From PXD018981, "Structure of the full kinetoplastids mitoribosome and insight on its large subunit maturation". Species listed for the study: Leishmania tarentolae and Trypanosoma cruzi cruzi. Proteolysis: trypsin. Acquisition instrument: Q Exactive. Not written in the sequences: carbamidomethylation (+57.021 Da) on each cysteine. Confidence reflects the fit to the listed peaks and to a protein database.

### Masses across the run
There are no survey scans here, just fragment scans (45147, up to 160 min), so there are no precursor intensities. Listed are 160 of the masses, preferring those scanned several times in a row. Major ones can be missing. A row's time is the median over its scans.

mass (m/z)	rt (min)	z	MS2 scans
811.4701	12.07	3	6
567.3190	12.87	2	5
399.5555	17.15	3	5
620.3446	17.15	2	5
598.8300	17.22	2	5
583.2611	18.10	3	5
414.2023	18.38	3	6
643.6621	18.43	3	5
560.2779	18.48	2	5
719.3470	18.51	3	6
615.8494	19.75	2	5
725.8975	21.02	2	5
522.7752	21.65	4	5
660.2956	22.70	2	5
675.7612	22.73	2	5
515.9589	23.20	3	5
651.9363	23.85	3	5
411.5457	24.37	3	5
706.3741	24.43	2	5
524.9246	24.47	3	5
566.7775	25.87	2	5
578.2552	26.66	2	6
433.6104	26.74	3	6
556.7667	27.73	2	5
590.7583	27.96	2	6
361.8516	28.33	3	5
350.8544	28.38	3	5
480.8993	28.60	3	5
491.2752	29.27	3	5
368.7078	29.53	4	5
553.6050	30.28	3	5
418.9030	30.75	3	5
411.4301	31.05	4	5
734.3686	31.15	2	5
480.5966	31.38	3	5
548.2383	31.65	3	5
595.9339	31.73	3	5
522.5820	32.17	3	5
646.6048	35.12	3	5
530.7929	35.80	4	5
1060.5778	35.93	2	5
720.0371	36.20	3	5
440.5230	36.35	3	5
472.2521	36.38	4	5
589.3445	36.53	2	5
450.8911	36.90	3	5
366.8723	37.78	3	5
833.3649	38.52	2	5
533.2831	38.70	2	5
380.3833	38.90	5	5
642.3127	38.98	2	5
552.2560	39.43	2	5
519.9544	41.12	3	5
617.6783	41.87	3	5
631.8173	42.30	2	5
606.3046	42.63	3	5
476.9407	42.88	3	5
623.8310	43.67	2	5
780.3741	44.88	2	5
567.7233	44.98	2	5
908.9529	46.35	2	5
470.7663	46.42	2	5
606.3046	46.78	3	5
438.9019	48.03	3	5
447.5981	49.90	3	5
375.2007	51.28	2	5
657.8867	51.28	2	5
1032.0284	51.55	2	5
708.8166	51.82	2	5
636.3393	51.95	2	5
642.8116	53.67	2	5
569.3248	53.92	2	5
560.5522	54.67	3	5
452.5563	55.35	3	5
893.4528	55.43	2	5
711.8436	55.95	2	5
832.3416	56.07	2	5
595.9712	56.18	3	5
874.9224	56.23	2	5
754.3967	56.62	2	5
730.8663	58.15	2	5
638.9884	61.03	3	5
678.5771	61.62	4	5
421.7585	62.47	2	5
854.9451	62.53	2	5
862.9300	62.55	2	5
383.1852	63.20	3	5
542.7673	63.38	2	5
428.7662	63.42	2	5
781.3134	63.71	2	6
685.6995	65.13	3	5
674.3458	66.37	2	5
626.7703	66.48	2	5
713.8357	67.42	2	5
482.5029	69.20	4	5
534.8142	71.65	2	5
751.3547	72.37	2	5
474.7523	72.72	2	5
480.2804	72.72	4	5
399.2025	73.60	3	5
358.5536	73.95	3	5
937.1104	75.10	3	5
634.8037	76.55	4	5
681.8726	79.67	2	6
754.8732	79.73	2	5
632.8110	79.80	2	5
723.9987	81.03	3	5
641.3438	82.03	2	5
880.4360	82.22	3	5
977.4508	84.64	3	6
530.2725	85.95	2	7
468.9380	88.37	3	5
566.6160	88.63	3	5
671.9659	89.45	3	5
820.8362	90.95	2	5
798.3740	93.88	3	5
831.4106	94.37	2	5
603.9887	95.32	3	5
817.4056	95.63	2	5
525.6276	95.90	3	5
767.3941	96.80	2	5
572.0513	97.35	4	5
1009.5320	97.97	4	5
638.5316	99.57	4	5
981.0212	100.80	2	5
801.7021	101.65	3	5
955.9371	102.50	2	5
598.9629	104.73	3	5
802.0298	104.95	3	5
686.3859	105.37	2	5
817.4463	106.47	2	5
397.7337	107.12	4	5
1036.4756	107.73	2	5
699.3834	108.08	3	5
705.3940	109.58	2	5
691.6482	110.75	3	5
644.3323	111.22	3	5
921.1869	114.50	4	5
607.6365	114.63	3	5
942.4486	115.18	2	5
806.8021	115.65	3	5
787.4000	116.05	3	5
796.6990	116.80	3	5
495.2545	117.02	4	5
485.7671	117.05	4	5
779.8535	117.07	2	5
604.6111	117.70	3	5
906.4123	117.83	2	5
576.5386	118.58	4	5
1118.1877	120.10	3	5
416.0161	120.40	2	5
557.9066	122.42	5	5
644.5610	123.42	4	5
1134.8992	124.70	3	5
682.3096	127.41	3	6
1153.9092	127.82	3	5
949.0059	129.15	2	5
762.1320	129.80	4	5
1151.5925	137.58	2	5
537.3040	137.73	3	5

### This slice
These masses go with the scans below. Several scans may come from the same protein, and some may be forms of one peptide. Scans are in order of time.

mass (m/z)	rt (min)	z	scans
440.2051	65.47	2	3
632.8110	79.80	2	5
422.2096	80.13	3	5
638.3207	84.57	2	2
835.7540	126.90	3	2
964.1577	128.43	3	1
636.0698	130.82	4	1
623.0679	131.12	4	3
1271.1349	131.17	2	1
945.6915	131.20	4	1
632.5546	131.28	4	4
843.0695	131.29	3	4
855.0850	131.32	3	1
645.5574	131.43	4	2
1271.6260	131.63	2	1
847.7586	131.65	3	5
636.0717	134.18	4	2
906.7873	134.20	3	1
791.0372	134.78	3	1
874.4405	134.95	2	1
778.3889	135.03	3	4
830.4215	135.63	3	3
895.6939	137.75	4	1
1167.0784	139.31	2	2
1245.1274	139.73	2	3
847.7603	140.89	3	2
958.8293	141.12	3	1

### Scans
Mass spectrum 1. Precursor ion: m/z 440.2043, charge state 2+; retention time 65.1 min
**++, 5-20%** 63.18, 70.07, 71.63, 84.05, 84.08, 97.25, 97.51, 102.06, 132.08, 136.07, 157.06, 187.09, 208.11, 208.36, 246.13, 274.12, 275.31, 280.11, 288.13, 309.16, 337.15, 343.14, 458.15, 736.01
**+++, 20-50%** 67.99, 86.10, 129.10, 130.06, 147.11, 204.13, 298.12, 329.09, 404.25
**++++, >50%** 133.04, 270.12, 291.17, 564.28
Interpretation: EWCLSGK
Certainty: 0.95
Protein: Pyruvate dehydrogenase E1 component subunit alpha (C3747_2g671, O96865, Trypanosoma cruzi)
Ions assigned:
* 147.11 = y1
* 204.13 = y2
* 291.17 = y3
* 404.25 = y4
* 564.28 = y5
* 129.10 = y1-H2O
* 298.12 = b2-H2O
* 458.15 = b3-H2O
* 102.06 = a1
* 288.13 = a2
* 246.13 = internal-CL-CO
* 274.12 = internal-CL
* 84.05 = E-H2O immonium
* 84.08 = K-NH3 immonium
* 86.10 = L/I immonium
* 133.04 = C(cam) immonium

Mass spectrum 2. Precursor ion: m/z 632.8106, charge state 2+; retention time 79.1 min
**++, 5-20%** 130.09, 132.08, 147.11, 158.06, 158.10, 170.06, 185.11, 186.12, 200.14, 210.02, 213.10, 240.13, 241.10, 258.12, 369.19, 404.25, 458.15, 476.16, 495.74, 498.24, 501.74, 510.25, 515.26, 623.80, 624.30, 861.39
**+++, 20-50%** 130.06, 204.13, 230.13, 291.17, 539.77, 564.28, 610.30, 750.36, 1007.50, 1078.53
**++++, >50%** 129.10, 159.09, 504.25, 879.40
Against scan 1, the neutral mass is about 385.21 Da heavier. Recurring here: scan 1's y1, y2, y3, y4 and y5.
Interpretation: WAKEWCLSGK
Certainty: 0.99
Protein: Pyruvate dehydrogenase E1 component subunit alpha (C3747_2g671, O96865, Trypanosoma cruzi)
Ions assigned:
* 147.11 = y1
* 204.13 = y2
* 291.17 = y3
* 404.25 = y4
* 564.28 = y5
* 750.36 = y6
* 879.40 = y7
* 1007.50 = y8
* 504.25 = y8++
* 1078.53 = y9
* 539.77 = y9++
* 258.12 = b2
* 515.26 = b4
* 129.10 = y1-H2O
* 130.09 = y1-NH3
* 186.12 = y2-H2O
* 495.74 = y8-NH3++
* 369.19 = b3-NH3
* 498.24 = b4-NH3
* 230.13 = a2
* 623.80 = parent-H2O++
* 624.30 = parent-NH3++
* 200.14 = internal-AK
* 458.15 = internal-EWC-H2O
* 476.16 = internal-EWC
* 159.09 = W immonium

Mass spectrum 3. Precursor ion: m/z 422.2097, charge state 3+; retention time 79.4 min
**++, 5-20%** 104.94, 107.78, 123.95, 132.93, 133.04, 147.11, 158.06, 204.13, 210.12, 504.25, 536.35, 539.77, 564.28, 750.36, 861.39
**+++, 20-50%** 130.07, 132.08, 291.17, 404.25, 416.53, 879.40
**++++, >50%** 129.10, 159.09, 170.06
The same neutral mass as scan 2, at another charge and at about the same time. The peaks in common include that scan's y2, y3, y4, y5, y6, y7, y8++ and y9++.
Interpretation: WAKEWCLSGK
Certainty: 0.99
Protein: Pyruvate dehydrogenase E1 component subunit alpha (C3747_2g671, O96865, Trypanosoma cruzi)
Ions assigned:
* 147.11 = y1
* 204.13 = y2
* 291.17 = y3
* 404.25 = y4
* 564.28 = y5
* 750.36 = y6
* 879.40 = y7
* 504.25 = y8++
* 539.77 = y9++
* 129.10 = y1-H2O
* 416.53 = parent-NH3+++
* 133.04 = C(cam) immonium
* 159.09 = W immonium

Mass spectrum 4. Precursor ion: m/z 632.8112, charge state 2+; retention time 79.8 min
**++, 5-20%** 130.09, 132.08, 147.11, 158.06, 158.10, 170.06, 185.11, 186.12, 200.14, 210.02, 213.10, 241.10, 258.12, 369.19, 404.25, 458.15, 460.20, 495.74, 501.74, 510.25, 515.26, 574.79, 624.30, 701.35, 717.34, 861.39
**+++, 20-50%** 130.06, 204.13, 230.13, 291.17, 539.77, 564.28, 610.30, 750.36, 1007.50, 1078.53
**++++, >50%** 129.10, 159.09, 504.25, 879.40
Same neutral mass as scan 3, in a different charge state and at about the same time. Recurring here: that scan's y2, y3, y4, y5, y6, y7, y8++ and y9++.
Interpretation: WAKEWCLSGK
Certainty: 0.99
Protein: Pyruvate dehydrogenase E1 component subunit alpha (C3747_2g671, O96865, Trypanosoma cruzi)
Ions assigned:
* 147.11 = y1
* 204.13 = y2
* 291.17 = y3
* 404.25 = y4
* 564.28 = y5
* 750.36 = y6
* 879.40 = y7
* 1007.50 = y8
* 504.25 = y8++
* 1078.53 = y9
* 539.77 = y9++
* 258.12 = b2
* 515.26 = b4
* 129.10 = y1-H2O
* 130.09 = y1-NH3
* 186.12 = y2-H2O
* 495.74 = y8-NH3++
* 369.19 = b3-NH3
* 230.13 = a2
* 624.30 = parent-NH3++
* 200.14 = internal-AK
* 460.20 = internal-WCL
* 159.09 = W immonium

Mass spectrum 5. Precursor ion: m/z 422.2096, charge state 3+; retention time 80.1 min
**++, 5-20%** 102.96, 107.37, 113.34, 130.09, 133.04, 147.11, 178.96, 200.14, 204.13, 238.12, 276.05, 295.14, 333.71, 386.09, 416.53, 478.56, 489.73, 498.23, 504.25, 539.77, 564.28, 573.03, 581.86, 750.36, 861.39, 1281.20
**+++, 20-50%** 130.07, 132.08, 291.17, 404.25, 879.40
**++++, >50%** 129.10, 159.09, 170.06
Same precursor as scan 3. Shared peaks include scan 3's y2, y3, y4, y5, y6, y7, y8++ and y9++.
Interpretation: WAKEWCLSGK
Certainty: 0.99
Protein: Pyruvate dehydrogenase E1 component subunit alpha (C3747_2g671, O96865, Trypanosoma cruzi)
Ions assigned:
* 147.11 = y1
* 204.13 = y2
* 291.17 = y3
* 404.25 = y4
* 564.28 = y5
* 750.36 = y6
* 879.40 = y7
* 504.25 = y8++
* 539.77 = y9++
* 129.10 = y1-H2O
* 130.09 = y1-NH3
* 861.39 = y7-H2O
* 498.23 = b4-NH3
* 416.53 = parent-NH3+++
* 200.14 = internal-AK
* 133.04 = C(cam) immonium
* 159.09 = W immonium

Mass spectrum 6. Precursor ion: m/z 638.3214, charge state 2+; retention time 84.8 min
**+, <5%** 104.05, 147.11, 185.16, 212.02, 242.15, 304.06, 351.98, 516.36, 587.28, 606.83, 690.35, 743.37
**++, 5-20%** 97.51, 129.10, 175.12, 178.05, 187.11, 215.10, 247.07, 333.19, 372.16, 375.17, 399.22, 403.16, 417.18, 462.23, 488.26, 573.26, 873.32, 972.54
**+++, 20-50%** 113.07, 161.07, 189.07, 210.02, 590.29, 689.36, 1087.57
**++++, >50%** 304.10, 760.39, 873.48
Interpretation: GMDVLAVQEGTR
Certainty: 0.99
Protein: Pyruvate dehydrogenase E1 component subunit alpha (C3747_2g671, O96865, Trypanosoma cruzi)
Ions assigned:
* 175.12 = y1
* 333.19 = y3
* 462.23 = y4
* 590.29 = y5
* 689.36 = y6
* 760.39 = y7
* 873.48 = y8
* 972.54 = y9
* 1087.57 = y10
* 189.07 = b2
* 304.10 = b3
* 403.16 = b4
* 587.28 = b6
* 573.26 = y5-NH3
* 743.37 = y7-NH3
* 161.07 = a2
* 375.17 = a4
* 187.11 = internal-DV-CO
* 215.10 = internal-DV
* 247.07 = internal-MD
* 399.22 = internal-DVLA
* 104.05 = M immonium

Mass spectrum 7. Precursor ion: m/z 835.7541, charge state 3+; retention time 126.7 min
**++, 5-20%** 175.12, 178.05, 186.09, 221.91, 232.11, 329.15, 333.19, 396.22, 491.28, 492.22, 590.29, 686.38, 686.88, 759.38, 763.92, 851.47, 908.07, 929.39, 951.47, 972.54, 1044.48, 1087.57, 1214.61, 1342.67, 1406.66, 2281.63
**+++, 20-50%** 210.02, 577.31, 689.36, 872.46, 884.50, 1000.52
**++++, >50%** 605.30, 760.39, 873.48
Compared with scan 6, the neutral mass is about 1229.61 Da heavier. Recurring here: that scan's y1, y3, y5, y6, y7, y8, y9 and y10.
Interpretation: RGDYIPGLQVDGM(ox)DVLAVQEGTR
Certainty: 0.99
Protein: Pyruvate dehydrogenase E1 component subunit alpha (C3747_2g671, O96865, Trypanosoma cruzi)
Ions assigned:
* 175.12 = y1
* 333.19 = y3
* 590.29 = y5
* 689.36 = y6
* 760.39 = y7
* 873.48 = y8
* 972.54 = y9
* 1087.57 = y10
* 1406.66 = y13
* 329.15 = b3
* 492.22 = b4
* 605.30 = b5
* 759.38 = b7
* 872.46 = b8
* 1000.52 = b9
* 1214.61 = b11
* 577.31 = a5
* 396.22 = internal-PGLQ

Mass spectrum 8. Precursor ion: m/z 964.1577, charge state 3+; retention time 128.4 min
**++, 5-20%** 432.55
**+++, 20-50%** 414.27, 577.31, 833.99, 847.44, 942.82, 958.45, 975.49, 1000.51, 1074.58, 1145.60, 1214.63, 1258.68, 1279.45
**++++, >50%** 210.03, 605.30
Against scan 7, the neutral mass is about 385.21 Da heavier. Shared peaks include scan 7's b5, b9 and b11. Shifted by that mass: that scan's y5 to 975.49 (y8 here), y6 to 1074.58 (y9 here), y7 to 1145.60 (y10 here), y8 to 1258.68 (y11 here).
Interpretation: RGDYIPGLQVDGM(ox)DVLAVQEGTRWAK
Certainty: 0.90
Protein: Pyruvate dehydrogenase E1 component subunit alpha (C3747_2g671, O96865, Trypanosoma cruzi)
Ions assigned:
* 847.44 = y7
* 975.49 = y8
* 1074.58 = y9
* 1145.60 = y10
* 1258.68 = y11
* 605.30 = b5
* 1000.51 = b9
* 1214.63 = b11
* 958.45 = y8-NH3
* 577.31 = a5

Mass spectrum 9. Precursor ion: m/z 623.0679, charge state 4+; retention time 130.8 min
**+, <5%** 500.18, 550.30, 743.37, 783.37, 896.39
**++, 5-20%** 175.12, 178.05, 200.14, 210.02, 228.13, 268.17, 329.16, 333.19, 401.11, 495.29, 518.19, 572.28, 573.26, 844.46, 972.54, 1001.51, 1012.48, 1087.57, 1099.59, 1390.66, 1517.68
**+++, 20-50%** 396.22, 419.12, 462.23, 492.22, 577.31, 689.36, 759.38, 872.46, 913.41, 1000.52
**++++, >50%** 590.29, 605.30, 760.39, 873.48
Relative to scan 7, the neutral mass is about 16.00 Da lighter. The peaks in common include that scan's y1, y3, y5, y6, y7, y8, y9 and y10. Moved by the same mass: that scan's y13 to 1390.66.
Interpretation: RGDYIPGLQVDGMDVLAVQEGTR
Certainty: 0.99
Protein: Pyruvate dehydrogenase E1 component subunit alpha (C3747_2g671, O96865, Trypanosoma cruzi)
Ions assigned:
* 175.12 = y1
* 333.19 = y3
* 462.23 = y4
* 590.29 = y5
* 689.36 = y6
* 760.39 = y7
* 873.48 = y8
* 972.54 = y9
* 1087.57 = y10
* 1390.66 = y13
* 329.16 = b3
* 492.22 = b4
* 605.30 = b5
* 759.38 = b7
* 872.46 = b8
* 1000.52 = b9
* 1099.59 = b10
* 550.30 = b10++
* 572.28 = y5-H2O
* 573.26 = y5-NH3
* 743.37 = y7-NH3
* 577.31 = a5
* 844.46 = a8
* 200.14 = internal-QV-CO
* 228.13 = internal-QV
* 268.17 = internal-IPG
* 396.22 = internal-PGLQ
* 419.12 = internal-DGMD

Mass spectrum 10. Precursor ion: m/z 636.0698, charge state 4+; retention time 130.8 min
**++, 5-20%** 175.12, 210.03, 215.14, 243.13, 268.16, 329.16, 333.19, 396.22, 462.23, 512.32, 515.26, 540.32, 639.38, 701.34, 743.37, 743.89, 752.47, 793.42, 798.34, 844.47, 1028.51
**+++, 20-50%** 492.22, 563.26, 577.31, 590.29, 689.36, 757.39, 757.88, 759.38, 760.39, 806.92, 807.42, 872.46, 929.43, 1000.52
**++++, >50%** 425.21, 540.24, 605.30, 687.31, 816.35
Interpretation: WAKEWCLSGKGPIVLEFDSYR
Certainty: 0.90
Protein: Pyruvate dehydrogenase E1 component subunit alpha (C3747_2g671, O96865, Trypanosoma cruzi)
Ions assigned:
* 175.12 = y1
* 425.21 = y3
* 540.24 = y4
* 687.31 = y5
* 816.35 = y6
* 929.43 = y7
* 1028.51 = y8
* 515.26 = b4
* 701.34 = b5
* 757.39 = b13++
* 806.92 = b14++
* 798.34 = y6-H2O
* 215.14 = internal-LE-CO
* 243.13 = internal-LE
* 268.16 = internal-GPI
* 807.42 = b14++ M+1

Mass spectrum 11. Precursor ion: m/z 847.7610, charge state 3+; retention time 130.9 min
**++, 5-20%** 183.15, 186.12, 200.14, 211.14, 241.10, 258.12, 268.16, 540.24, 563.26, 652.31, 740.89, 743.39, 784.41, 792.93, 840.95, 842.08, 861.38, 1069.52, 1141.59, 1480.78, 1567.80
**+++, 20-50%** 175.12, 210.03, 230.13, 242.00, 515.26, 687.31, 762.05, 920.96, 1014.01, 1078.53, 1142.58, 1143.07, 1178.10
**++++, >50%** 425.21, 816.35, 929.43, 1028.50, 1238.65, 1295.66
The same neutral mass as scan 10, in a different charge state and at about the same time. Shared peaks include scan 10's b4, y1, y3, y4, y5, y6, y7 and y8.
Interpretation: WAKEWCLSGKGPIVLEFDSYR
Certainty: 0.99
Protein: Pyruvate dehydrogenase E1 component subunit alpha (C3747_2g671, O96865, Trypanosoma cruzi)
Ions assigned:
* 175.12 = y1
* 425.21 = y3
* 540.24 = y4
* 687.31 = y5
* 816.35 = y6
* 929.43 = y7
* 1028.50 = y8
* 1141.59 = y9
* 1238.65 = y10
* 1295.66 = y11
* 1480.78 = y13
* 740.89 = y13++
* 1567.80 = y14
* 784.41 = y14++
* 840.95 = y15++
* 920.96 = y16++
* 1014.01 = y17++
* 1078.53 = y18++
* 1142.58 = y19++
* 762.05 = y19+++
* 1178.10 = y20++
* 258.12 = b2
* 515.26 = b4
* 861.38 = b6
* 652.31 = b11++
* 1069.52 = y18-H2O++
* 230.13 = a2
* 842.08 = parent-NH3+++
* 183.15 = internal-PI-CO
* 186.12 = internal-GK
* 200.14 = internal-AK
* 211.14 = internal-PI
* 268.16 = internal-GPI

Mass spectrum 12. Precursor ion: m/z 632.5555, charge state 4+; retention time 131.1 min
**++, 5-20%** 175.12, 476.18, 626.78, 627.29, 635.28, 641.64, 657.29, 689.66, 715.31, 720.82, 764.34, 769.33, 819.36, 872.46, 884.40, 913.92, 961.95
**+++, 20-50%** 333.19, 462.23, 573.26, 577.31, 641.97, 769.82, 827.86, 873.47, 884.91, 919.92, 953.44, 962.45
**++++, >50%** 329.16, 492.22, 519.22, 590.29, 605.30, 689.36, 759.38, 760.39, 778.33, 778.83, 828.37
Against scan 9, the neutral mass is about 37.95 Da heavier. Recurring here: that scan's b8, y1, y3, y4, y5, y6, y7 and y8.
Interpretation: RGDYIPGLQVDGMDVLAVQEGTR with a potassium ion in place of a proton (+37.956 Da) (unlocalised)
Certainty: 0.90
Protein: Pyruvate dehydrogenase E1 component subunit alpha (C3747_2g671, O96865, Trypanosoma cruzi)
Ions assigned:
* 175.12 = y1
* 333.19 = y3
* 462.23 = y4
* 590.29 = y5
* 689.36 = y6
* 760.39 = y7
* 873.47 = y8
* 764.34 = y14++
* 828.37 = y15++
* 884.91 = y16++
* 961.95 = y18++
* 329.16 = b3
* 492.22 = b4
* 605.30 = b5
* 759.38 = b7
* 872.46 = b8
* 626.78 = b11++
* 720.82 = b13++
* 778.33 = b14++
* 827.86 = b15++
* 884.40 = b16++
* 919.92 = b17++
* 573.26 = y5-NH3
* 953.44 = y18-NH3++
* 769.33 = b14-H2O++
* 769.82 = b14-NH3++
* 819.36 = b15-NH3++
* 577.31 = a5
* 627.29 = b11++ M+1
* 778.83 = b14++ M+1
* 962.45 = y18++ M+1

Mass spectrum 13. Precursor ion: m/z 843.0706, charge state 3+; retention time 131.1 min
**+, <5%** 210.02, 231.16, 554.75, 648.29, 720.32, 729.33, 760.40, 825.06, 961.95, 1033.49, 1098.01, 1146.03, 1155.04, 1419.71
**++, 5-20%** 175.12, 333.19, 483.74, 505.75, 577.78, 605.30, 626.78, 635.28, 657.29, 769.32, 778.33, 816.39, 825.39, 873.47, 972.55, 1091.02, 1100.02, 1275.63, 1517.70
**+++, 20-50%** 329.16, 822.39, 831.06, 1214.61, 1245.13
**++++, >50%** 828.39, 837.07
Interpretation: RGDYIPGLQVDGMDVLAVQEGTR, carrying a calcium ion in place of two protons (+37.947 Da) at an undetermined site
Certainty: 0.40
Alternatives: another sequence or form (0.60)
Protein: Pyruvate dehydrogenase E1 component subunit alpha (C3747_2g671, O96865, Trypanosoma cruzi), if the peptide is right
Ions assigned:
* 175.12 = y1
* 333.19 = y3
* 873.47 = y8
* 972.55 = y9
* 657.29 = y12++
* 961.95 = y18++
* 1100.02 = y20++
* 329.16 = b3
* 605.30 = b5
* 1214.61 = b11
* 778.33 = b14++
* 1033.49 = b19++
* 1098.01 = b20++
* 554.75 = y10-NH3++
* 648.29 = y12-H2O++
* 1091.02 = y20-H2O++
* 769.32 = b14-H2O++
* 837.07 = parent-H2O+++

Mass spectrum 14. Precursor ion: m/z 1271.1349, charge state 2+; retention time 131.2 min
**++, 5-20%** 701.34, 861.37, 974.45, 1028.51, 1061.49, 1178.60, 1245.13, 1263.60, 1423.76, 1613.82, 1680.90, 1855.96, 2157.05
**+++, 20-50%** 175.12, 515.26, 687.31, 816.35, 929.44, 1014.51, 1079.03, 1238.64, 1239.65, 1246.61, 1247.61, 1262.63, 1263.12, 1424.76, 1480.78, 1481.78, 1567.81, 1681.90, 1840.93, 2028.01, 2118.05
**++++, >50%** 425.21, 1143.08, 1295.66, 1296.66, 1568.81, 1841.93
Same neutral mass as scan 10, in a different charge state and at about the same time. Shared peaks include that scan's b4, b5, y1, y3, y5, y6, y7 and y8.
Interpretation: WAKEWCLSGKGPIVLEFDSYR
Certainty: 0.99
Protein: Pyruvate dehydrogenase E1 component subunit alpha (C3747_2g671, O96865, Trypanosoma cruzi)
Ions assigned:
* 175.12 = y1
* 425.21 = y3
* 687.31 = y5
* 816.35 = y6
* 929.44 = y7
* 1028.51 = y8
* 1238.64 = y10
* 1295.66 = y11
* 1423.76 = y12
* 1480.78 = y13
* 1567.81 = y14
* 1680.90 = y15
* 1840.93 = y16
* 515.26 = b4
* 701.34 = b5
* 861.37 = b6
* 974.45 = b7
* 1061.49 = b8
* 1246.61 = b10
* 1239.65 = y10 M+1
* 1247.61 = b10 M+1
* 1296.66 = y11 M+1
* 1424.76 = y12 M+1
* 1481.78 = y13 M+1
* 1568.81 = y14 M+1

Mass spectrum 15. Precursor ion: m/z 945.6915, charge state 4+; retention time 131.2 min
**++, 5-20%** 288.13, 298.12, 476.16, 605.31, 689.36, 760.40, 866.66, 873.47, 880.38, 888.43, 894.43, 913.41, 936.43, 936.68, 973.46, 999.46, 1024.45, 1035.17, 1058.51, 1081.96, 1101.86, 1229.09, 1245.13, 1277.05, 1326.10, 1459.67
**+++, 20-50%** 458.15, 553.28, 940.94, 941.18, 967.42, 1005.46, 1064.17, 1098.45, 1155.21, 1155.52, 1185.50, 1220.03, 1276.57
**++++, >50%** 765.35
Interpretation: EWCLSGKGPIVLEFDSYRYVGHSMSDPDSQYR as its M+1 isotope
Certainty: 0.99
Protein: Pyruvate dehydrogenase E1 component subunit alpha (C3747_2g671, O96865, Trypanosoma cruzi)
Ions assigned:
* 553.28 = y4
* 765.35 = y6
* 880.38 = y7
* 967.42 = y8
* 1098.45 = y9
* 1185.50 = y10
* 1024.45 = y17++
* 1081.96 = y18++
* 1220.03 = y20++
* 1276.57 = y21++
* 1326.10 = y22++
* 1459.67 = y25++
* 973.46 = y25+++
* 1035.17 = y27+++
* 1064.17 = y28+++
* 1101.86 = y29+++
* 1155.21 = y30+++
* 866.66 = y30++++
* 476.16 = b3
* 1229.09 = b21++
* 894.43 = b23+++
* 1005.46 = b26+++
* 298.12 = b2-H2O
* 458.15 = b3-H2O
* 605.31 = b11-H2O++
* 288.13 = a2
* 940.94 = parent-H2O++++
* 941.18 = parent-NH3++++

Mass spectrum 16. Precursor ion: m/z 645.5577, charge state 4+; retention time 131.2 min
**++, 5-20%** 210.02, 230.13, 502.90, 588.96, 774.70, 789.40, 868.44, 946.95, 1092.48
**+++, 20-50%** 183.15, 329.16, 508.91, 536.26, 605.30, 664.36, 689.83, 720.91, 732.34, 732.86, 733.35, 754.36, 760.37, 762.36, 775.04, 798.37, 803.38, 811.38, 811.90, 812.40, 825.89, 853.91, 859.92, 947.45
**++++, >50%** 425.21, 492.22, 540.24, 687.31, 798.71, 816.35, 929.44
Interpretation: none found

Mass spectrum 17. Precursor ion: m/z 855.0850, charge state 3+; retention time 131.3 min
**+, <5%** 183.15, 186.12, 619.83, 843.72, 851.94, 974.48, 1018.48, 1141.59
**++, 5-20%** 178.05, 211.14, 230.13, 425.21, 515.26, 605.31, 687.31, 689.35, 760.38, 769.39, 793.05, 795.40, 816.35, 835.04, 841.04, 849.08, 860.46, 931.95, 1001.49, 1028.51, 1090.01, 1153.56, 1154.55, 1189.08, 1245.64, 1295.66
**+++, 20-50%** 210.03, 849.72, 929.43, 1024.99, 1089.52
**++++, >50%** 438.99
Interpretation: unidentified

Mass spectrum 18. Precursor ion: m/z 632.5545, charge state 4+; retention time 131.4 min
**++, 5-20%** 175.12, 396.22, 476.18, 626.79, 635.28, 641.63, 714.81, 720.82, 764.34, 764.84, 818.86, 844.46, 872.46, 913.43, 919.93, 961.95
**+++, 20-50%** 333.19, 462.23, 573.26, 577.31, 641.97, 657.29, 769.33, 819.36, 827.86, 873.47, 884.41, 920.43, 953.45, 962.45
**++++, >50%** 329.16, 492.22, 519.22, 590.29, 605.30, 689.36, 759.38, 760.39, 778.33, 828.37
Compared with scan 9, this peptide measures about 37.95 Da heavier. Shared peaks include that scan's b8, y1, y3, y4, y5, y6, y7 and y8.
Interpretation: RGDYIPGLQVDGMDVLAVQEGTR and a calcium ion in place of two protons (+37.947 Da), position not fixed by the fragments
Certainty: 0.90
Protein: Pyruvate dehydrogenase E1 component subunit alpha (C3747_2g671, O96865, Trypanosoma cruzi)
Ions assigned:
* 175.12 = y1
* 333.19 = y3
* 462.23 = y4
* 590.29 = y5
* 689.36 = y6
* 760.39 = y7
* 873.47 = y8
* 714.81 = y13++
* 764.34 = y14++
* 828.37 = y15++
* 913.43 = y17++
* 961.95 = y18++
* 329.16 = b3
* 492.22 = b4
* 605.30 = b5
* 759.38 = b7
* 872.46 = b8
* 626.79 = b11++
* 720.82 = b13++
* 778.33 = b14++
* 827.86 = b15++
* 884.41 = b16++
* 919.93 = b17++
* 573.26 = y5-NH3
* 769.33 = b14-H2O++
* 818.86 = b15-H2O++
* 577.31 = a5
* 396.22 = internal-PGLQ
* 764.84 = y14++ M+1
* 819.36 = b15-H2O++ M+1
* 920.43 = b17++ M+1
* 962.45 = y18++ M+1

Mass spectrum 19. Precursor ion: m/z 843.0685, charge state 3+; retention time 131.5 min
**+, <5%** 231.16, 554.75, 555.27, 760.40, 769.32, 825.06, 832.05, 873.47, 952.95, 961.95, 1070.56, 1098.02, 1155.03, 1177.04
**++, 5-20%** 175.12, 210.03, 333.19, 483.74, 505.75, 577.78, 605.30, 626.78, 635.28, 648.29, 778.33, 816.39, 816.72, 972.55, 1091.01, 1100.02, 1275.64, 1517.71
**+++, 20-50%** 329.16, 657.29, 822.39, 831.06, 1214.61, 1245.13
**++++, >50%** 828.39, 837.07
Interpretation: RGDYIPGLQVDGMDVLAVQEGTR with a calcium ion in place of two protons (+37.947 Da); the site is not settled
Certainty: 0.40
Alternatives: another sequence or form (0.60)
Protein: Pyruvate dehydrogenase E1 component subunit alpha (C3747_2g671, O96865, Trypanosoma cruzi), if the peptide is right
Ions assigned:
* 175.12 = y1
* 333.19 = y3
* 760.40 = y7
* 873.47 = y8
* 972.55 = y9
* 1275.64 = y12
* 961.95 = y18++
* 1100.02 = y20++
* 329.16 = b3
* 605.30 = b5
* 626.78 = b11++
* 778.33 = b14++
* 1098.02 = b20++
* 1177.04 = b22++
* 1070.56 = y10-NH3
* 952.95 = y18-H2O++
* 1091.01 = y20-H2O++
* 769.32 = b14-H2O++
* 837.07 = parent-H2O+++

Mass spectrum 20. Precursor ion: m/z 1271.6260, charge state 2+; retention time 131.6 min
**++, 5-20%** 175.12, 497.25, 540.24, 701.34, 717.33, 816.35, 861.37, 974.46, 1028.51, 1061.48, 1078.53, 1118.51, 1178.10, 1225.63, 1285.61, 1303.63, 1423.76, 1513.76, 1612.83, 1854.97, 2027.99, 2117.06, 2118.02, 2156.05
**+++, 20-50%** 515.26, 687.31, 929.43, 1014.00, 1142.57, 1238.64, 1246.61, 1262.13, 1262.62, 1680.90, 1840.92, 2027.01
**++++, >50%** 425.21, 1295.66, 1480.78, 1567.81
Interpretation: WAKEWCLSGKGPIVLEFDSYR as its M+1 isotope
Certainty: 0.90
Protein: Pyruvate dehydrogenase E1 component subunit alpha (C3747_2g671, O96865, Trypanosoma cruzi)
Ions assigned:
* 175.12 = y1
* 425.21 = y3
* 540.24 = y4
* 687.31 = y5
* 816.35 = y6
* 929.43 = y7
* 1028.51 = y8
* 1238.64 = y10
* 1295.66 = y11
* 1423.76 = y12
* 1480.78 = y13
* 1567.81 = y14
* 1680.90 = y15
* 1840.92 = y16
* 2027.01 = y17
* 1014.00 = y17++
* 2156.05 = y18
* 1078.53 = y18++
* 1142.57 = y19++
* 1178.10 = y20++
* 515.26 = b4
* 701.34 = b5
* 861.37 = b6
* 974.46 = b7
* 1061.48 = b8
* 1118.51 = b9
* 1246.61 = b10
* 1303.63 = b11
* 1513.76 = b13
* 1612.83 = b14
* 1854.97 = b16
* 2117.06 = b18
* 497.25 = b4-H2O
* 1285.61 = b11-H2O
* 1262.13 = parent-H2O++
* 1262.62 = parent-NH3++

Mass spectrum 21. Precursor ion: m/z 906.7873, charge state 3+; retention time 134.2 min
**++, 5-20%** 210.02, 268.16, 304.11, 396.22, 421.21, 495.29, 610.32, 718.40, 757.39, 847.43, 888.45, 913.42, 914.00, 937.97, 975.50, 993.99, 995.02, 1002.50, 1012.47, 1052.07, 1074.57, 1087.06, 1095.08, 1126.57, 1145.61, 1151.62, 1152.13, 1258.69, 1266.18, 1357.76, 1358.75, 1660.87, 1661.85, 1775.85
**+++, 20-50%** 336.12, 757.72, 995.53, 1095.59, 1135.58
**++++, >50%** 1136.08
Against scan 8, the neutral mass is about 172.11 Da lighter. The peaks in common include scan 8's y7, y8, y9, y10 and y11.
Interpretation: GDYIPGLQVDGMDVLAVQEGTRWAK
Certainty: 0.99
Protein: Pyruvate dehydrogenase E1 component subunit alpha (C3747_2g671, O96865, Trypanosoma cruzi)
Ions assigned:
* 718.40 = y6
* 847.43 = y7
* 975.50 = y8
* 1074.57 = y9
* 1145.61 = y10
* 1258.69 = y11
* 1357.76 = y12
* 1660.87 = y15
* 1775.85 = y16
* 888.45 = y16++
* 937.97 = y17++
* 1087.06 = y20++
* 1135.58 = y21++
* 336.12 = b3
* 1126.57 = y21-H2O++
* 268.16 = internal-IPG
* 396.22 = internal-PGLQ
* 495.29 = internal-PGLQV
* 610.32 = internal-PGLQVD

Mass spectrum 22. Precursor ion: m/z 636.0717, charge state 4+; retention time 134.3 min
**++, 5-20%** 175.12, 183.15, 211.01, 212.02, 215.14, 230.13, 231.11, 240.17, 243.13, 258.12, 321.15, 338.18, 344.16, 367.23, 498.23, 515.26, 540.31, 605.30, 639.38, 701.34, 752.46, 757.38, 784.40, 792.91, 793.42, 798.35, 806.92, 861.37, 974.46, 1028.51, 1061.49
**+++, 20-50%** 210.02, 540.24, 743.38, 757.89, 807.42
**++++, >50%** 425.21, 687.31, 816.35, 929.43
The same neutral mass as scan 14, at another charge, but 3 min later. Shared peaks include scan 14's b7, b8, y1, y3, y5, y6, y7 and y8.
Interpretation: WAKEWCLSGKGPIVLEFDSYR
Certainty: 0.99
Protein: Pyruvate dehydrogenase E1 component subunit alpha (C3747_2g671, O96865, Trypanosoma cruzi)
Ions assigned:
* 175.12 = y1
* 338.18 = y2
* 425.21 = y3
* 540.24 = y4
* 687.31 = y5
* 344.16 = y5++
* 816.35 = y6
* 929.43 = y7
* 1028.51 = y8
* 784.40 = y14++
* 258.12 = b2
* 515.26 = b4
* 701.34 = b5
* 861.37 = b6
* 974.46 = b7
* 1061.49 = b8
* 757.38 = b13++
* 806.92 = b14++
* 321.15 = y2-NH3
* 498.23 = b4-NH3
* 230.13 = a2
* 215.14 = internal-LE-CO
* 243.13 = internal-LE
* 367.23 = internal-GPIV
* 757.89 = b13++ M+1
* 807.42 = b14++ M+1

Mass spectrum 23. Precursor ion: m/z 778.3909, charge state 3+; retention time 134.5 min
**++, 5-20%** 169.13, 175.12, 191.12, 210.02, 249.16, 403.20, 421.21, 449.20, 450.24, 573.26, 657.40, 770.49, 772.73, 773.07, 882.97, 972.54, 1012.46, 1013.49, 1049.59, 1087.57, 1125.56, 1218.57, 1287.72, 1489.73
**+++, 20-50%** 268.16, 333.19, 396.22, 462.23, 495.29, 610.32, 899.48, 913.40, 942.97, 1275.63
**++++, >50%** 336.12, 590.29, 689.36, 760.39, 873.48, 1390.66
Against scan 9, the neutral mass is about 156.09 Da lighter. Shared peaks include that scan's y4, y5, y6, y7, y8, y9, y10 and y13. Shifted by that mass: scan 9's b4 to 336.12 (b3 here), b5 to 449.20 (b4 here).
Interpretation: GDYIPGLQVDGMDVLAVQEGTR
Certainty: 0.90
Protein: Pyruvate dehydrogenase E1 component subunit alpha (C3747_2g671, O96865, Trypanosoma cruzi)
Ions assigned:
* 175.12 = y1
* 333.19 = y3
* 462.23 = y4
* 590.29 = y5
* 689.36 = y6
* 760.39 = y7
* 873.48 = y8
* 972.54 = y9
* 1087.57 = y10
* 1275.63 = y12
* 1390.66 = y13
* 1489.73 = y14
* 942.97 = y18++
* 336.12 = b3
* 449.20 = b4
* 573.26 = y5-NH3
* 421.21 = a4
* 268.16 = internal-IPG
* 396.22 = internal-PGLQ
* 495.29 = internal-PGLQV
* 610.32 = internal-PGLQVD

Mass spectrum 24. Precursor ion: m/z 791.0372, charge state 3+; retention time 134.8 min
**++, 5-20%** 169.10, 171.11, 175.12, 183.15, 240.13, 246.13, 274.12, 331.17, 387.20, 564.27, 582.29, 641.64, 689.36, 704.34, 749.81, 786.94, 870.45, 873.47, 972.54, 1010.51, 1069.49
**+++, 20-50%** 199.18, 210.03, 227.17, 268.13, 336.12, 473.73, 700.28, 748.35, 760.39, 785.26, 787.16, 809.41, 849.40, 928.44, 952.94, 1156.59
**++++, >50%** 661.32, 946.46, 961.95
Interpretation: GDYIPGLQVDGMDVLAVQEGTR with a potassium ion in place of a proton (+37.956 Da) (unlocalised)
Certainty: 0.40
Alternatives: another sequence or form (0.60)
Protein: Pyruvate dehydrogenase E1 component subunit alpha (C3747_2g671, O96865, Trypanosoma cruzi), if the peptide is right
Ions assigned:
* 175.12 = y1
* 689.36 = y6
* 760.39 = y7
* 873.47 = y8
* 972.54 = y9
* 961.95 = y18++
* 336.12 = b3
* 952.94 = y18-H2O++

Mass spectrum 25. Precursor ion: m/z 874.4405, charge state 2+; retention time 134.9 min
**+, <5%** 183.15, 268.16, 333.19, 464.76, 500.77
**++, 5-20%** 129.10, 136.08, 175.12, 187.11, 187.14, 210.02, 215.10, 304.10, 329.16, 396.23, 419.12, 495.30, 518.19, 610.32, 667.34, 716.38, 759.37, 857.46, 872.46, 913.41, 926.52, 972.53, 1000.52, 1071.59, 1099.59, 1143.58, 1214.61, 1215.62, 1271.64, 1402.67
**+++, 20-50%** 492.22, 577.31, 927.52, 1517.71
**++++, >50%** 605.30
Compared with scan 9, this peptide measures about 741.38 Da lighter. Recurring here: that scan's b3, b4, b5, b7, b8, b9 and b10.
Interpretation: RGDYIPGLQVDGMDVL
Certainty: 0.99
Protein: Pyruvate dehydrogenase E1 component subunit alpha (C3747_2g671, O96865, Trypanosoma cruzi)
Ions assigned:
* 1143.58 = y11
* 329.16 = b3
* 492.22 = b4
* 605.30 = b5
* 759.37 = b7
* 872.46 = b8
* 1000.52 = b9
* 500.77 = b9++
* 1099.59 = b10
* 1214.61 = b11
* 1271.64 = b12
* 1402.67 = b13
* 1517.71 = b14
* 577.31 = a5
* 1071.59 = a10
* 187.11 = internal-VD-CO
* 215.10 = internal-VD
* 268.16 = internal-IPG
* 304.10 = internal-DGM
* 396.23 = internal-PGLQ
* 419.12 = internal-DGMD
* 610.32 = internal-PGLQVD
* 136.08 = Y immonium

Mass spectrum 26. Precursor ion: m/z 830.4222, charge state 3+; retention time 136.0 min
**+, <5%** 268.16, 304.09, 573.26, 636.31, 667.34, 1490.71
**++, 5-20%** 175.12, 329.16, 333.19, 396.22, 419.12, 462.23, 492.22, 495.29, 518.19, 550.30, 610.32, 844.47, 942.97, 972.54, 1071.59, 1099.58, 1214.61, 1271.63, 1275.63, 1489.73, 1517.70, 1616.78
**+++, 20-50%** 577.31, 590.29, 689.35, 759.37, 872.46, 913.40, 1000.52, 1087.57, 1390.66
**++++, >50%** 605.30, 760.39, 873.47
Same neutral mass as scan 9, in a different charge state, but 5 min later. Shared peaks include that scan's y4, y5, y6, y7, y8, y9, y10 and y13.
Interpretation: RGDYIPGLQVDGMDVLAVQEGTR
Certainty: 0.99
Protein: Pyruvate dehydrogenase E1 component subunit alpha (C3747_2g671, O96865, Trypanosoma cruzi)
Ions assigned:
* 175.12 = y1
* 333.19 = y3
* 462.23 = y4
* 590.29 = y5
* 689.35 = y6
* 760.39 = y7
* 873.47 = y8
* 972.54 = y9
* 1087.57 = y10
* 1275.63 = y12
* 1390.66 = y13
* 1489.73 = y14
* 942.97 = y18++
* 329.16 = b3
* 492.22 = b4
* 605.30 = b5
* 759.37 = b7
* 872.46 = b8
* 1000.52 = b9
* 1099.58 = b10
* 550.30 = b10++
* 1214.61 = b11
* 1271.63 = b12
* 636.31 = b12++
* 1517.70 = b14
* 573.26 = y5-NH3
* 577.31 = a5
* 844.47 = a8
* 1071.59 = a10
* 268.16 = internal-IPG
* 304.09 = internal-DGM
* 396.22 = internal-PGLQ
* 419.12 = internal-DGMD
* 495.29 = internal-PGLQV
* 610.32 = internal-PGLQVD

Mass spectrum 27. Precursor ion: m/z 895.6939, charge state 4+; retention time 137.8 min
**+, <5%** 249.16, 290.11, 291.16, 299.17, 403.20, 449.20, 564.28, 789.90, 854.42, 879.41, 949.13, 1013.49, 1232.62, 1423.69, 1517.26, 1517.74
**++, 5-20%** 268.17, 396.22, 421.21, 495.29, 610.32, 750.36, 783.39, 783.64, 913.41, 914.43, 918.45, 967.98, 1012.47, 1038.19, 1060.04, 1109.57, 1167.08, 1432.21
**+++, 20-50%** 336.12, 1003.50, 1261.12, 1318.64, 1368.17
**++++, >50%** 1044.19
Interpretation: GDYIPGLQVDGMDVLAVQEGTRWAKEWCLSGK as its M+1 isotope
Certainty: 0.99
Protein: Pyruvate dehydrogenase E1 component subunit alpha (C3747_2g671, O96865, Trypanosoma cruzi)
Ions assigned:
* 291.16 = y3
* 564.28 = y5
* 750.36 = y6
* 879.41 = y7
* 789.90 = y13++
* 854.42 = y14++
* 918.45 = y15++
* 967.98 = y16++
* 1003.50 = y17++
* 1060.04 = y18++
* 1109.57 = y19++
* 1167.08 = y20++
* 1232.62 = y21++
* 1261.12 = y22++
* 1318.64 = y23++
* 1368.17 = y24++
* 1432.21 = y25++
* 1517.26 = y27++
* 1044.19 = y28+++
* 336.12 = b3
* 449.20 = b4
* 1423.69 = y25-NH3++
* 421.21 = a4
* 268.17 = internal-IPG
* 299.17 = internal-GLQ
* 396.22 = internal-PGLQ
* 495.29 = internal-PGLQV
* 610.32 = internal-PGLQVD

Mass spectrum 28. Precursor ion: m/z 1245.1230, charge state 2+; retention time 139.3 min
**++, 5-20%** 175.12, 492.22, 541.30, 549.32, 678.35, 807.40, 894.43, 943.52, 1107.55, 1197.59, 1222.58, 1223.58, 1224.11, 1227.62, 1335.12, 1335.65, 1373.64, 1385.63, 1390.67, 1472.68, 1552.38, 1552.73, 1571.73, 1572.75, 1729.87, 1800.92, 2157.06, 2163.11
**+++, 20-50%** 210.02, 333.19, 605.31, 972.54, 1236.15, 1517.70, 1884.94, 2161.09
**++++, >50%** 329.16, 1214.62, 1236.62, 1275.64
Same neutral mass as scan 9, at another charge, but 9 min later. Shared peaks include that scan's b3, b4, b5, y1, y3, y9 and y13.
Interpretation: RGDYIPGLQVDGMDVLAVQEGTR
Certainty: 0.99
Protein: Pyruvate dehydrogenase E1 component subunit alpha (C3747_2g671, O96865, Trypanosoma cruzi)
Ions assigned:
* 175.12 = y1
* 333.19 = y3
* 972.54 = y9
* 1275.64 = y12
* 1390.67 = y13
* 1884.94 = y18
* 2161.09 = y20
* 329.16 = b3
* 492.22 = b4
* 605.31 = b5
* 1214.62 = b11
* 1517.70 = b14
* 1729.87 = b16
* 2157.06 = b20
* 1107.55 = b21++
* 1373.64 = y13-NH3
* 1197.59 = b11-NH3
* 1236.62 = parent-NH3++

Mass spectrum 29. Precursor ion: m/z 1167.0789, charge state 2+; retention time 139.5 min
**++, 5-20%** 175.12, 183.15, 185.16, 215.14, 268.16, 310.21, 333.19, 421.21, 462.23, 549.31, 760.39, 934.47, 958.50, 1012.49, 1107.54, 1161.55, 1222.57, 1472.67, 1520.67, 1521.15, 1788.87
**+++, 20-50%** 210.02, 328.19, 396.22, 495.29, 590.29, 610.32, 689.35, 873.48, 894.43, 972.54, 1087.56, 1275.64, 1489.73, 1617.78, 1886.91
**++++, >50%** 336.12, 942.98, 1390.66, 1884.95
The same neutral mass as scan 23, in a different charge state, but 5 min later. Recurring here: scan 23's y7, y8, y9, y10, y12, y13, y14 and y18++.
Interpretation: GDYIPGLQVDGMDVLAVQEGTR
Certainty: 0.99
Protein: Pyruvate dehydrogenase E1 component subunit alpha (C3747_2g671, O96865, Trypanosoma cruzi)
Ions assigned:
* 175.12 = y1
* 333.19 = y3
* 462.23 = y4
* 590.29 = y5
* 689.35 = y6
* 760.39 = y7
* 873.48 = y8
* 972.54 = y9
* 1087.56 = y10
* 1275.64 = y12
* 1390.66 = y13
* 1489.73 = y14
* 1617.78 = y15
* 1884.95 = y18
* 942.98 = y18++
* 336.12 = b3
* 934.47 = y18-NH3++
* 268.16 = internal-IPG
* 328.19 = internal-DVL
* 396.22 = internal-PGLQ
* 495.29 = internal-PGLQV
* 610.32 = internal-PGLQVD

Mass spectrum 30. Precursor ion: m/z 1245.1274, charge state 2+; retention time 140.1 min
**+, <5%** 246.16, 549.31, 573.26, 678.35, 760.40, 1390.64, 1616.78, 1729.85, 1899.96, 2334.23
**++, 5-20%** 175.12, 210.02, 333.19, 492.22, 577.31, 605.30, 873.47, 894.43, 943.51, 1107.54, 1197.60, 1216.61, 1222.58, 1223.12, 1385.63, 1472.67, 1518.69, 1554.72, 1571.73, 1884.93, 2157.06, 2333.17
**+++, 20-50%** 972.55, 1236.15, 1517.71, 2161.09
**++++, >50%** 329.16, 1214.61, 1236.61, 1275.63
Same neutral mass as scan 9, at another charge, but 9 min later. Recurring here: scan 9's b4, b5, y1, y3, y7, y8, y9 and y13.
Interpretation: RGDYIPGLQVDGMDVLAVQEGTR
Certainty: 0.99
Protein: Pyruvate dehydrogenase E1 component subunit alpha (C3747_2g671, O96865, Trypanosoma cruzi)
Ions assigned:
* 175.12 = y1
* 333.19 = y3
* 760.40 = y7
* 873.47 = y8
* 972.55 = y9
* 1275.63 = y12
* 1390.64 = y13
* 1884.93 = y18
* 2161.09 = y20
* 2333.17 = y22
* 329.16 = b3
* 492.22 = b4
* 605.30 = b5
* 1214.61 = b11
* 1517.71 = b14
* 1616.78 = b15
* 1729.85 = b16
* 1899.96 = b18
* 2157.06 = b20
* 1107.54 = b21++
* 573.26 = y5-NH3
* 1197.60 = b11-NH3
* 1385.63 = b13-NH3
* 577.31 = a5
* 1236.61 = parent-NH3++

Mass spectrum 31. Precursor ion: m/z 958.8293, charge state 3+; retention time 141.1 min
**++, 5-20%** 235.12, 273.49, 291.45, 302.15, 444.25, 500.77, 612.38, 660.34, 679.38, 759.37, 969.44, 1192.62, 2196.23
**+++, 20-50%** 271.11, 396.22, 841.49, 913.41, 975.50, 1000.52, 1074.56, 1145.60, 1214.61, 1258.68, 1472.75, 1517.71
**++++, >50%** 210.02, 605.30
Against scan 8, this peptide measures about 15.99 Da lighter. Shared peaks include scan 8's b5, b9, b11, y8, y9, y10 and y11.
Interpretation: RGDYIPGLQVDGMDVLAVQEGTRWAK
Certainty: 0.90
Protein: Pyruvate dehydrogenase E1 component subunit alpha (C3747_2g671, O96865, Trypanosoma cruzi)
Ions assigned:
* 975.50 = y8
* 1074.56 = y9
* 1145.60 = y10
* 1258.68 = y11
* 679.38 = y12++
* 605.30 = b5
* 759.37 = b7
* 1000.52 = b9
* 500.77 = b9++
* 1214.61 = b11
* 1517.71 = b14
* 396.22 = internal-PGLQ

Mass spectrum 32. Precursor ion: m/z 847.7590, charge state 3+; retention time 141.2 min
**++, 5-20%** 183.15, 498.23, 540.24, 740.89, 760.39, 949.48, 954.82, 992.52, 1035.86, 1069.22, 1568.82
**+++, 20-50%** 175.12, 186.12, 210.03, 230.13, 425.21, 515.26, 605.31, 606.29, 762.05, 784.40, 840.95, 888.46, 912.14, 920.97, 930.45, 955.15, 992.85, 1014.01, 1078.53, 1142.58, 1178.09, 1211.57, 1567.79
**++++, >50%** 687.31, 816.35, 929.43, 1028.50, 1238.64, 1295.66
Same neutral mass as scan 14, in a different charge state, but 10 min later. The peaks in common include that scan's y3, y5, y6, y7, y8, y10, y11 and y14.
Interpretation: WAKEWCLSGKGPIVLEFDSYR
Certainty: 0.99
Protein: Pyruvate dehydrogenase E1 component subunit alpha (C3747_2g671, O96865, Trypanosoma cruzi)
Ions assigned:
* 175.12 = y1
* 425.21 = y3
* 540.24 = y4
* 687.31 = y5
* 816.35 = y6
* 929.43 = y7
* 1028.50 = y8
* 1238.64 = y10
* 1295.66 = y11
* 740.89 = y13++
* 1567.79 = y14
* 784.40 = y14++
* 840.95 = y15++
* 920.97 = y16++
* 1014.01 = y17++
* 1078.53 = y18++
* 1142.58 = y19++
* 762.05 = y19+++
* 1178.09 = y20++
* 515.26 = b4
* 498.23 = b4-NH3
* 992.52 = b17-H2O++
* 230.13 = a2
* 186.12 = internal-GK

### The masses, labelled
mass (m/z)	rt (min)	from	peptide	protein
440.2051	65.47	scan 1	EWCLSGK	Pyruvate dehydrogenase E1 component subunit alpha (O96865)
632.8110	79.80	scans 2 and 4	WAKEWCLSGK	Pyruvate dehydrogenase E1 component subunit alpha (O96865)
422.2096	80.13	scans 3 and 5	WAKEWCLSGK	Pyruvate dehydrogenase E1 component subunit alpha (O96865)
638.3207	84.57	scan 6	GMDVLAVQEGTR	Pyruvate dehydrogenase E1 component subunit alpha (O96865)
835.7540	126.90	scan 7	RGDYIPGLQVDGM(ox)DVLAVQEGTR	Pyruvate dehydrogenase E1 component subunit alpha (O96865)
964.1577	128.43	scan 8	RGDYIPGLQVDGM(ox)DVLAVQEGTRWAK	Pyruvate dehydrogenase E1 component subunit alpha (O96865)
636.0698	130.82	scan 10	WAKEWCLSGKGPIVLEFDSYR	Pyruvate dehydrogenase E1 component subunit alpha (O96865)
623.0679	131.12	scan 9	RGDYIPGLQVDGMDVLAVQEGTR	Pyruvate dehydrogenase E1 component subunit alpha (O96865)
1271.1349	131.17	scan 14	WAKEWCLSGKGPIVLEFDSYR	Pyruvate dehydrogenase E1 component subunit alpha (O96865)
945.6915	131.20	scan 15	EWCLSGKGPIVLEFDSYRYVGHSMSDPDSQYR as its M+1 isotope	Pyruvate dehydrogenase E1 component subunit alpha (O96865)
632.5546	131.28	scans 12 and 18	RGDYIPGLQVDGMDVLAVQEGTR with a calcium ion in place of two protons (+37.947 Da) (unlocalised)	Pyruvate dehydrogenase E1 component subunit alpha (O96865)
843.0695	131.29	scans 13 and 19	RGDYIPGLQVDGMDVLAVQEGTR, carrying a calcium ion in place of two protons (+37.947 Da) at an undetermined site (only a guess)	Pyruvate dehydrogenase E1 component subunit alpha (O96865), if the peptide is right
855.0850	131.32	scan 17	unlabelled	-
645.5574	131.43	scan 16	unlabelled	-
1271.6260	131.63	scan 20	WAKEWCLSGKGPIVLEFDSYR as its M+1 isotope	Pyruvate dehydrogenase E1 component subunit alpha (O96865)
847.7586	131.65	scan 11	WAKEWCLSGKGPIVLEFDSYR	Pyruvate dehydrogenase E1 component subunit alpha (O96865)
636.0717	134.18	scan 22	WAKEWCLSGKGPIVLEFDSYR	Pyruvate dehydrogenase E1 component subunit alpha (O96865)
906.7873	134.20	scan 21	GDYIPGLQVDGMDVLAVQEGTRWAK	Pyruvate dehydrogenase E1 component subunit alpha (O96865)
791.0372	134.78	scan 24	GDYIPGLQVDGMDVLAVQEGTR plus a potassium ion in place of a proton (+37.956 Da), site not determined (only a guess)	Pyruvate dehydrogenase E1 component subunit alpha (O96865), if the peptide is right
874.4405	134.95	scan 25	RGDYIPGLQVDGMDVL	Pyruvate dehydrogenase E1 component subunit alpha (O96865)
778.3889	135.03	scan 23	GDYIPGLQVDGMDVLAVQEGTR	Pyruvate dehydrogenase E1 component subunit alpha (O96865)
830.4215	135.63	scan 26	RGDYIPGLQVDGMDVLAVQEGTR	Pyruvate dehydrogenase E1 component subunit alpha (O96865)
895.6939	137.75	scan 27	GDYIPGLQVDGMDVLAVQEGTRWAKEWCLSGK as its M+1 isotope	Pyruvate dehydrogenase E1 component subunit alpha (O96865)
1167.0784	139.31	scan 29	GDYIPGLQVDGMDVLAVQEGTR	Pyruvate dehydrogenase E1 component subunit alpha (O96865)
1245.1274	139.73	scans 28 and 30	RGDYIPGLQVDGMDVLAVQEGTR	Pyruvate dehydrogenase E1 component subunit alpha (O96865)
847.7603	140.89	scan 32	WAKEWCLSGKGPIVLEFDSYR	Pyruvate dehydrogenase E1 component subunit alpha (O96865)
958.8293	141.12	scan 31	RGDYIPGLQVDGMDVLAVQEGTRWAK	Pyruvate dehydrogenase E1 component subunit alpha (O96865)

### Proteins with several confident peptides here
- Scans 1, 2, 3, 4, 5, 6, 7, 8, 9, 10, 11, 12, 14, 15, 18, 20, 21, 22, 23, 25, 26, 27, 28, 29, 30, 31 and 32: 11 peptides of Pyruvate dehydrogenase E1 component subunit alpha (C3747_2g671, O96865, Trypanosoma cruzi). These scans cover residues 236-293 of its 378 residues. Scans 13, 19 and 24 may belong here too.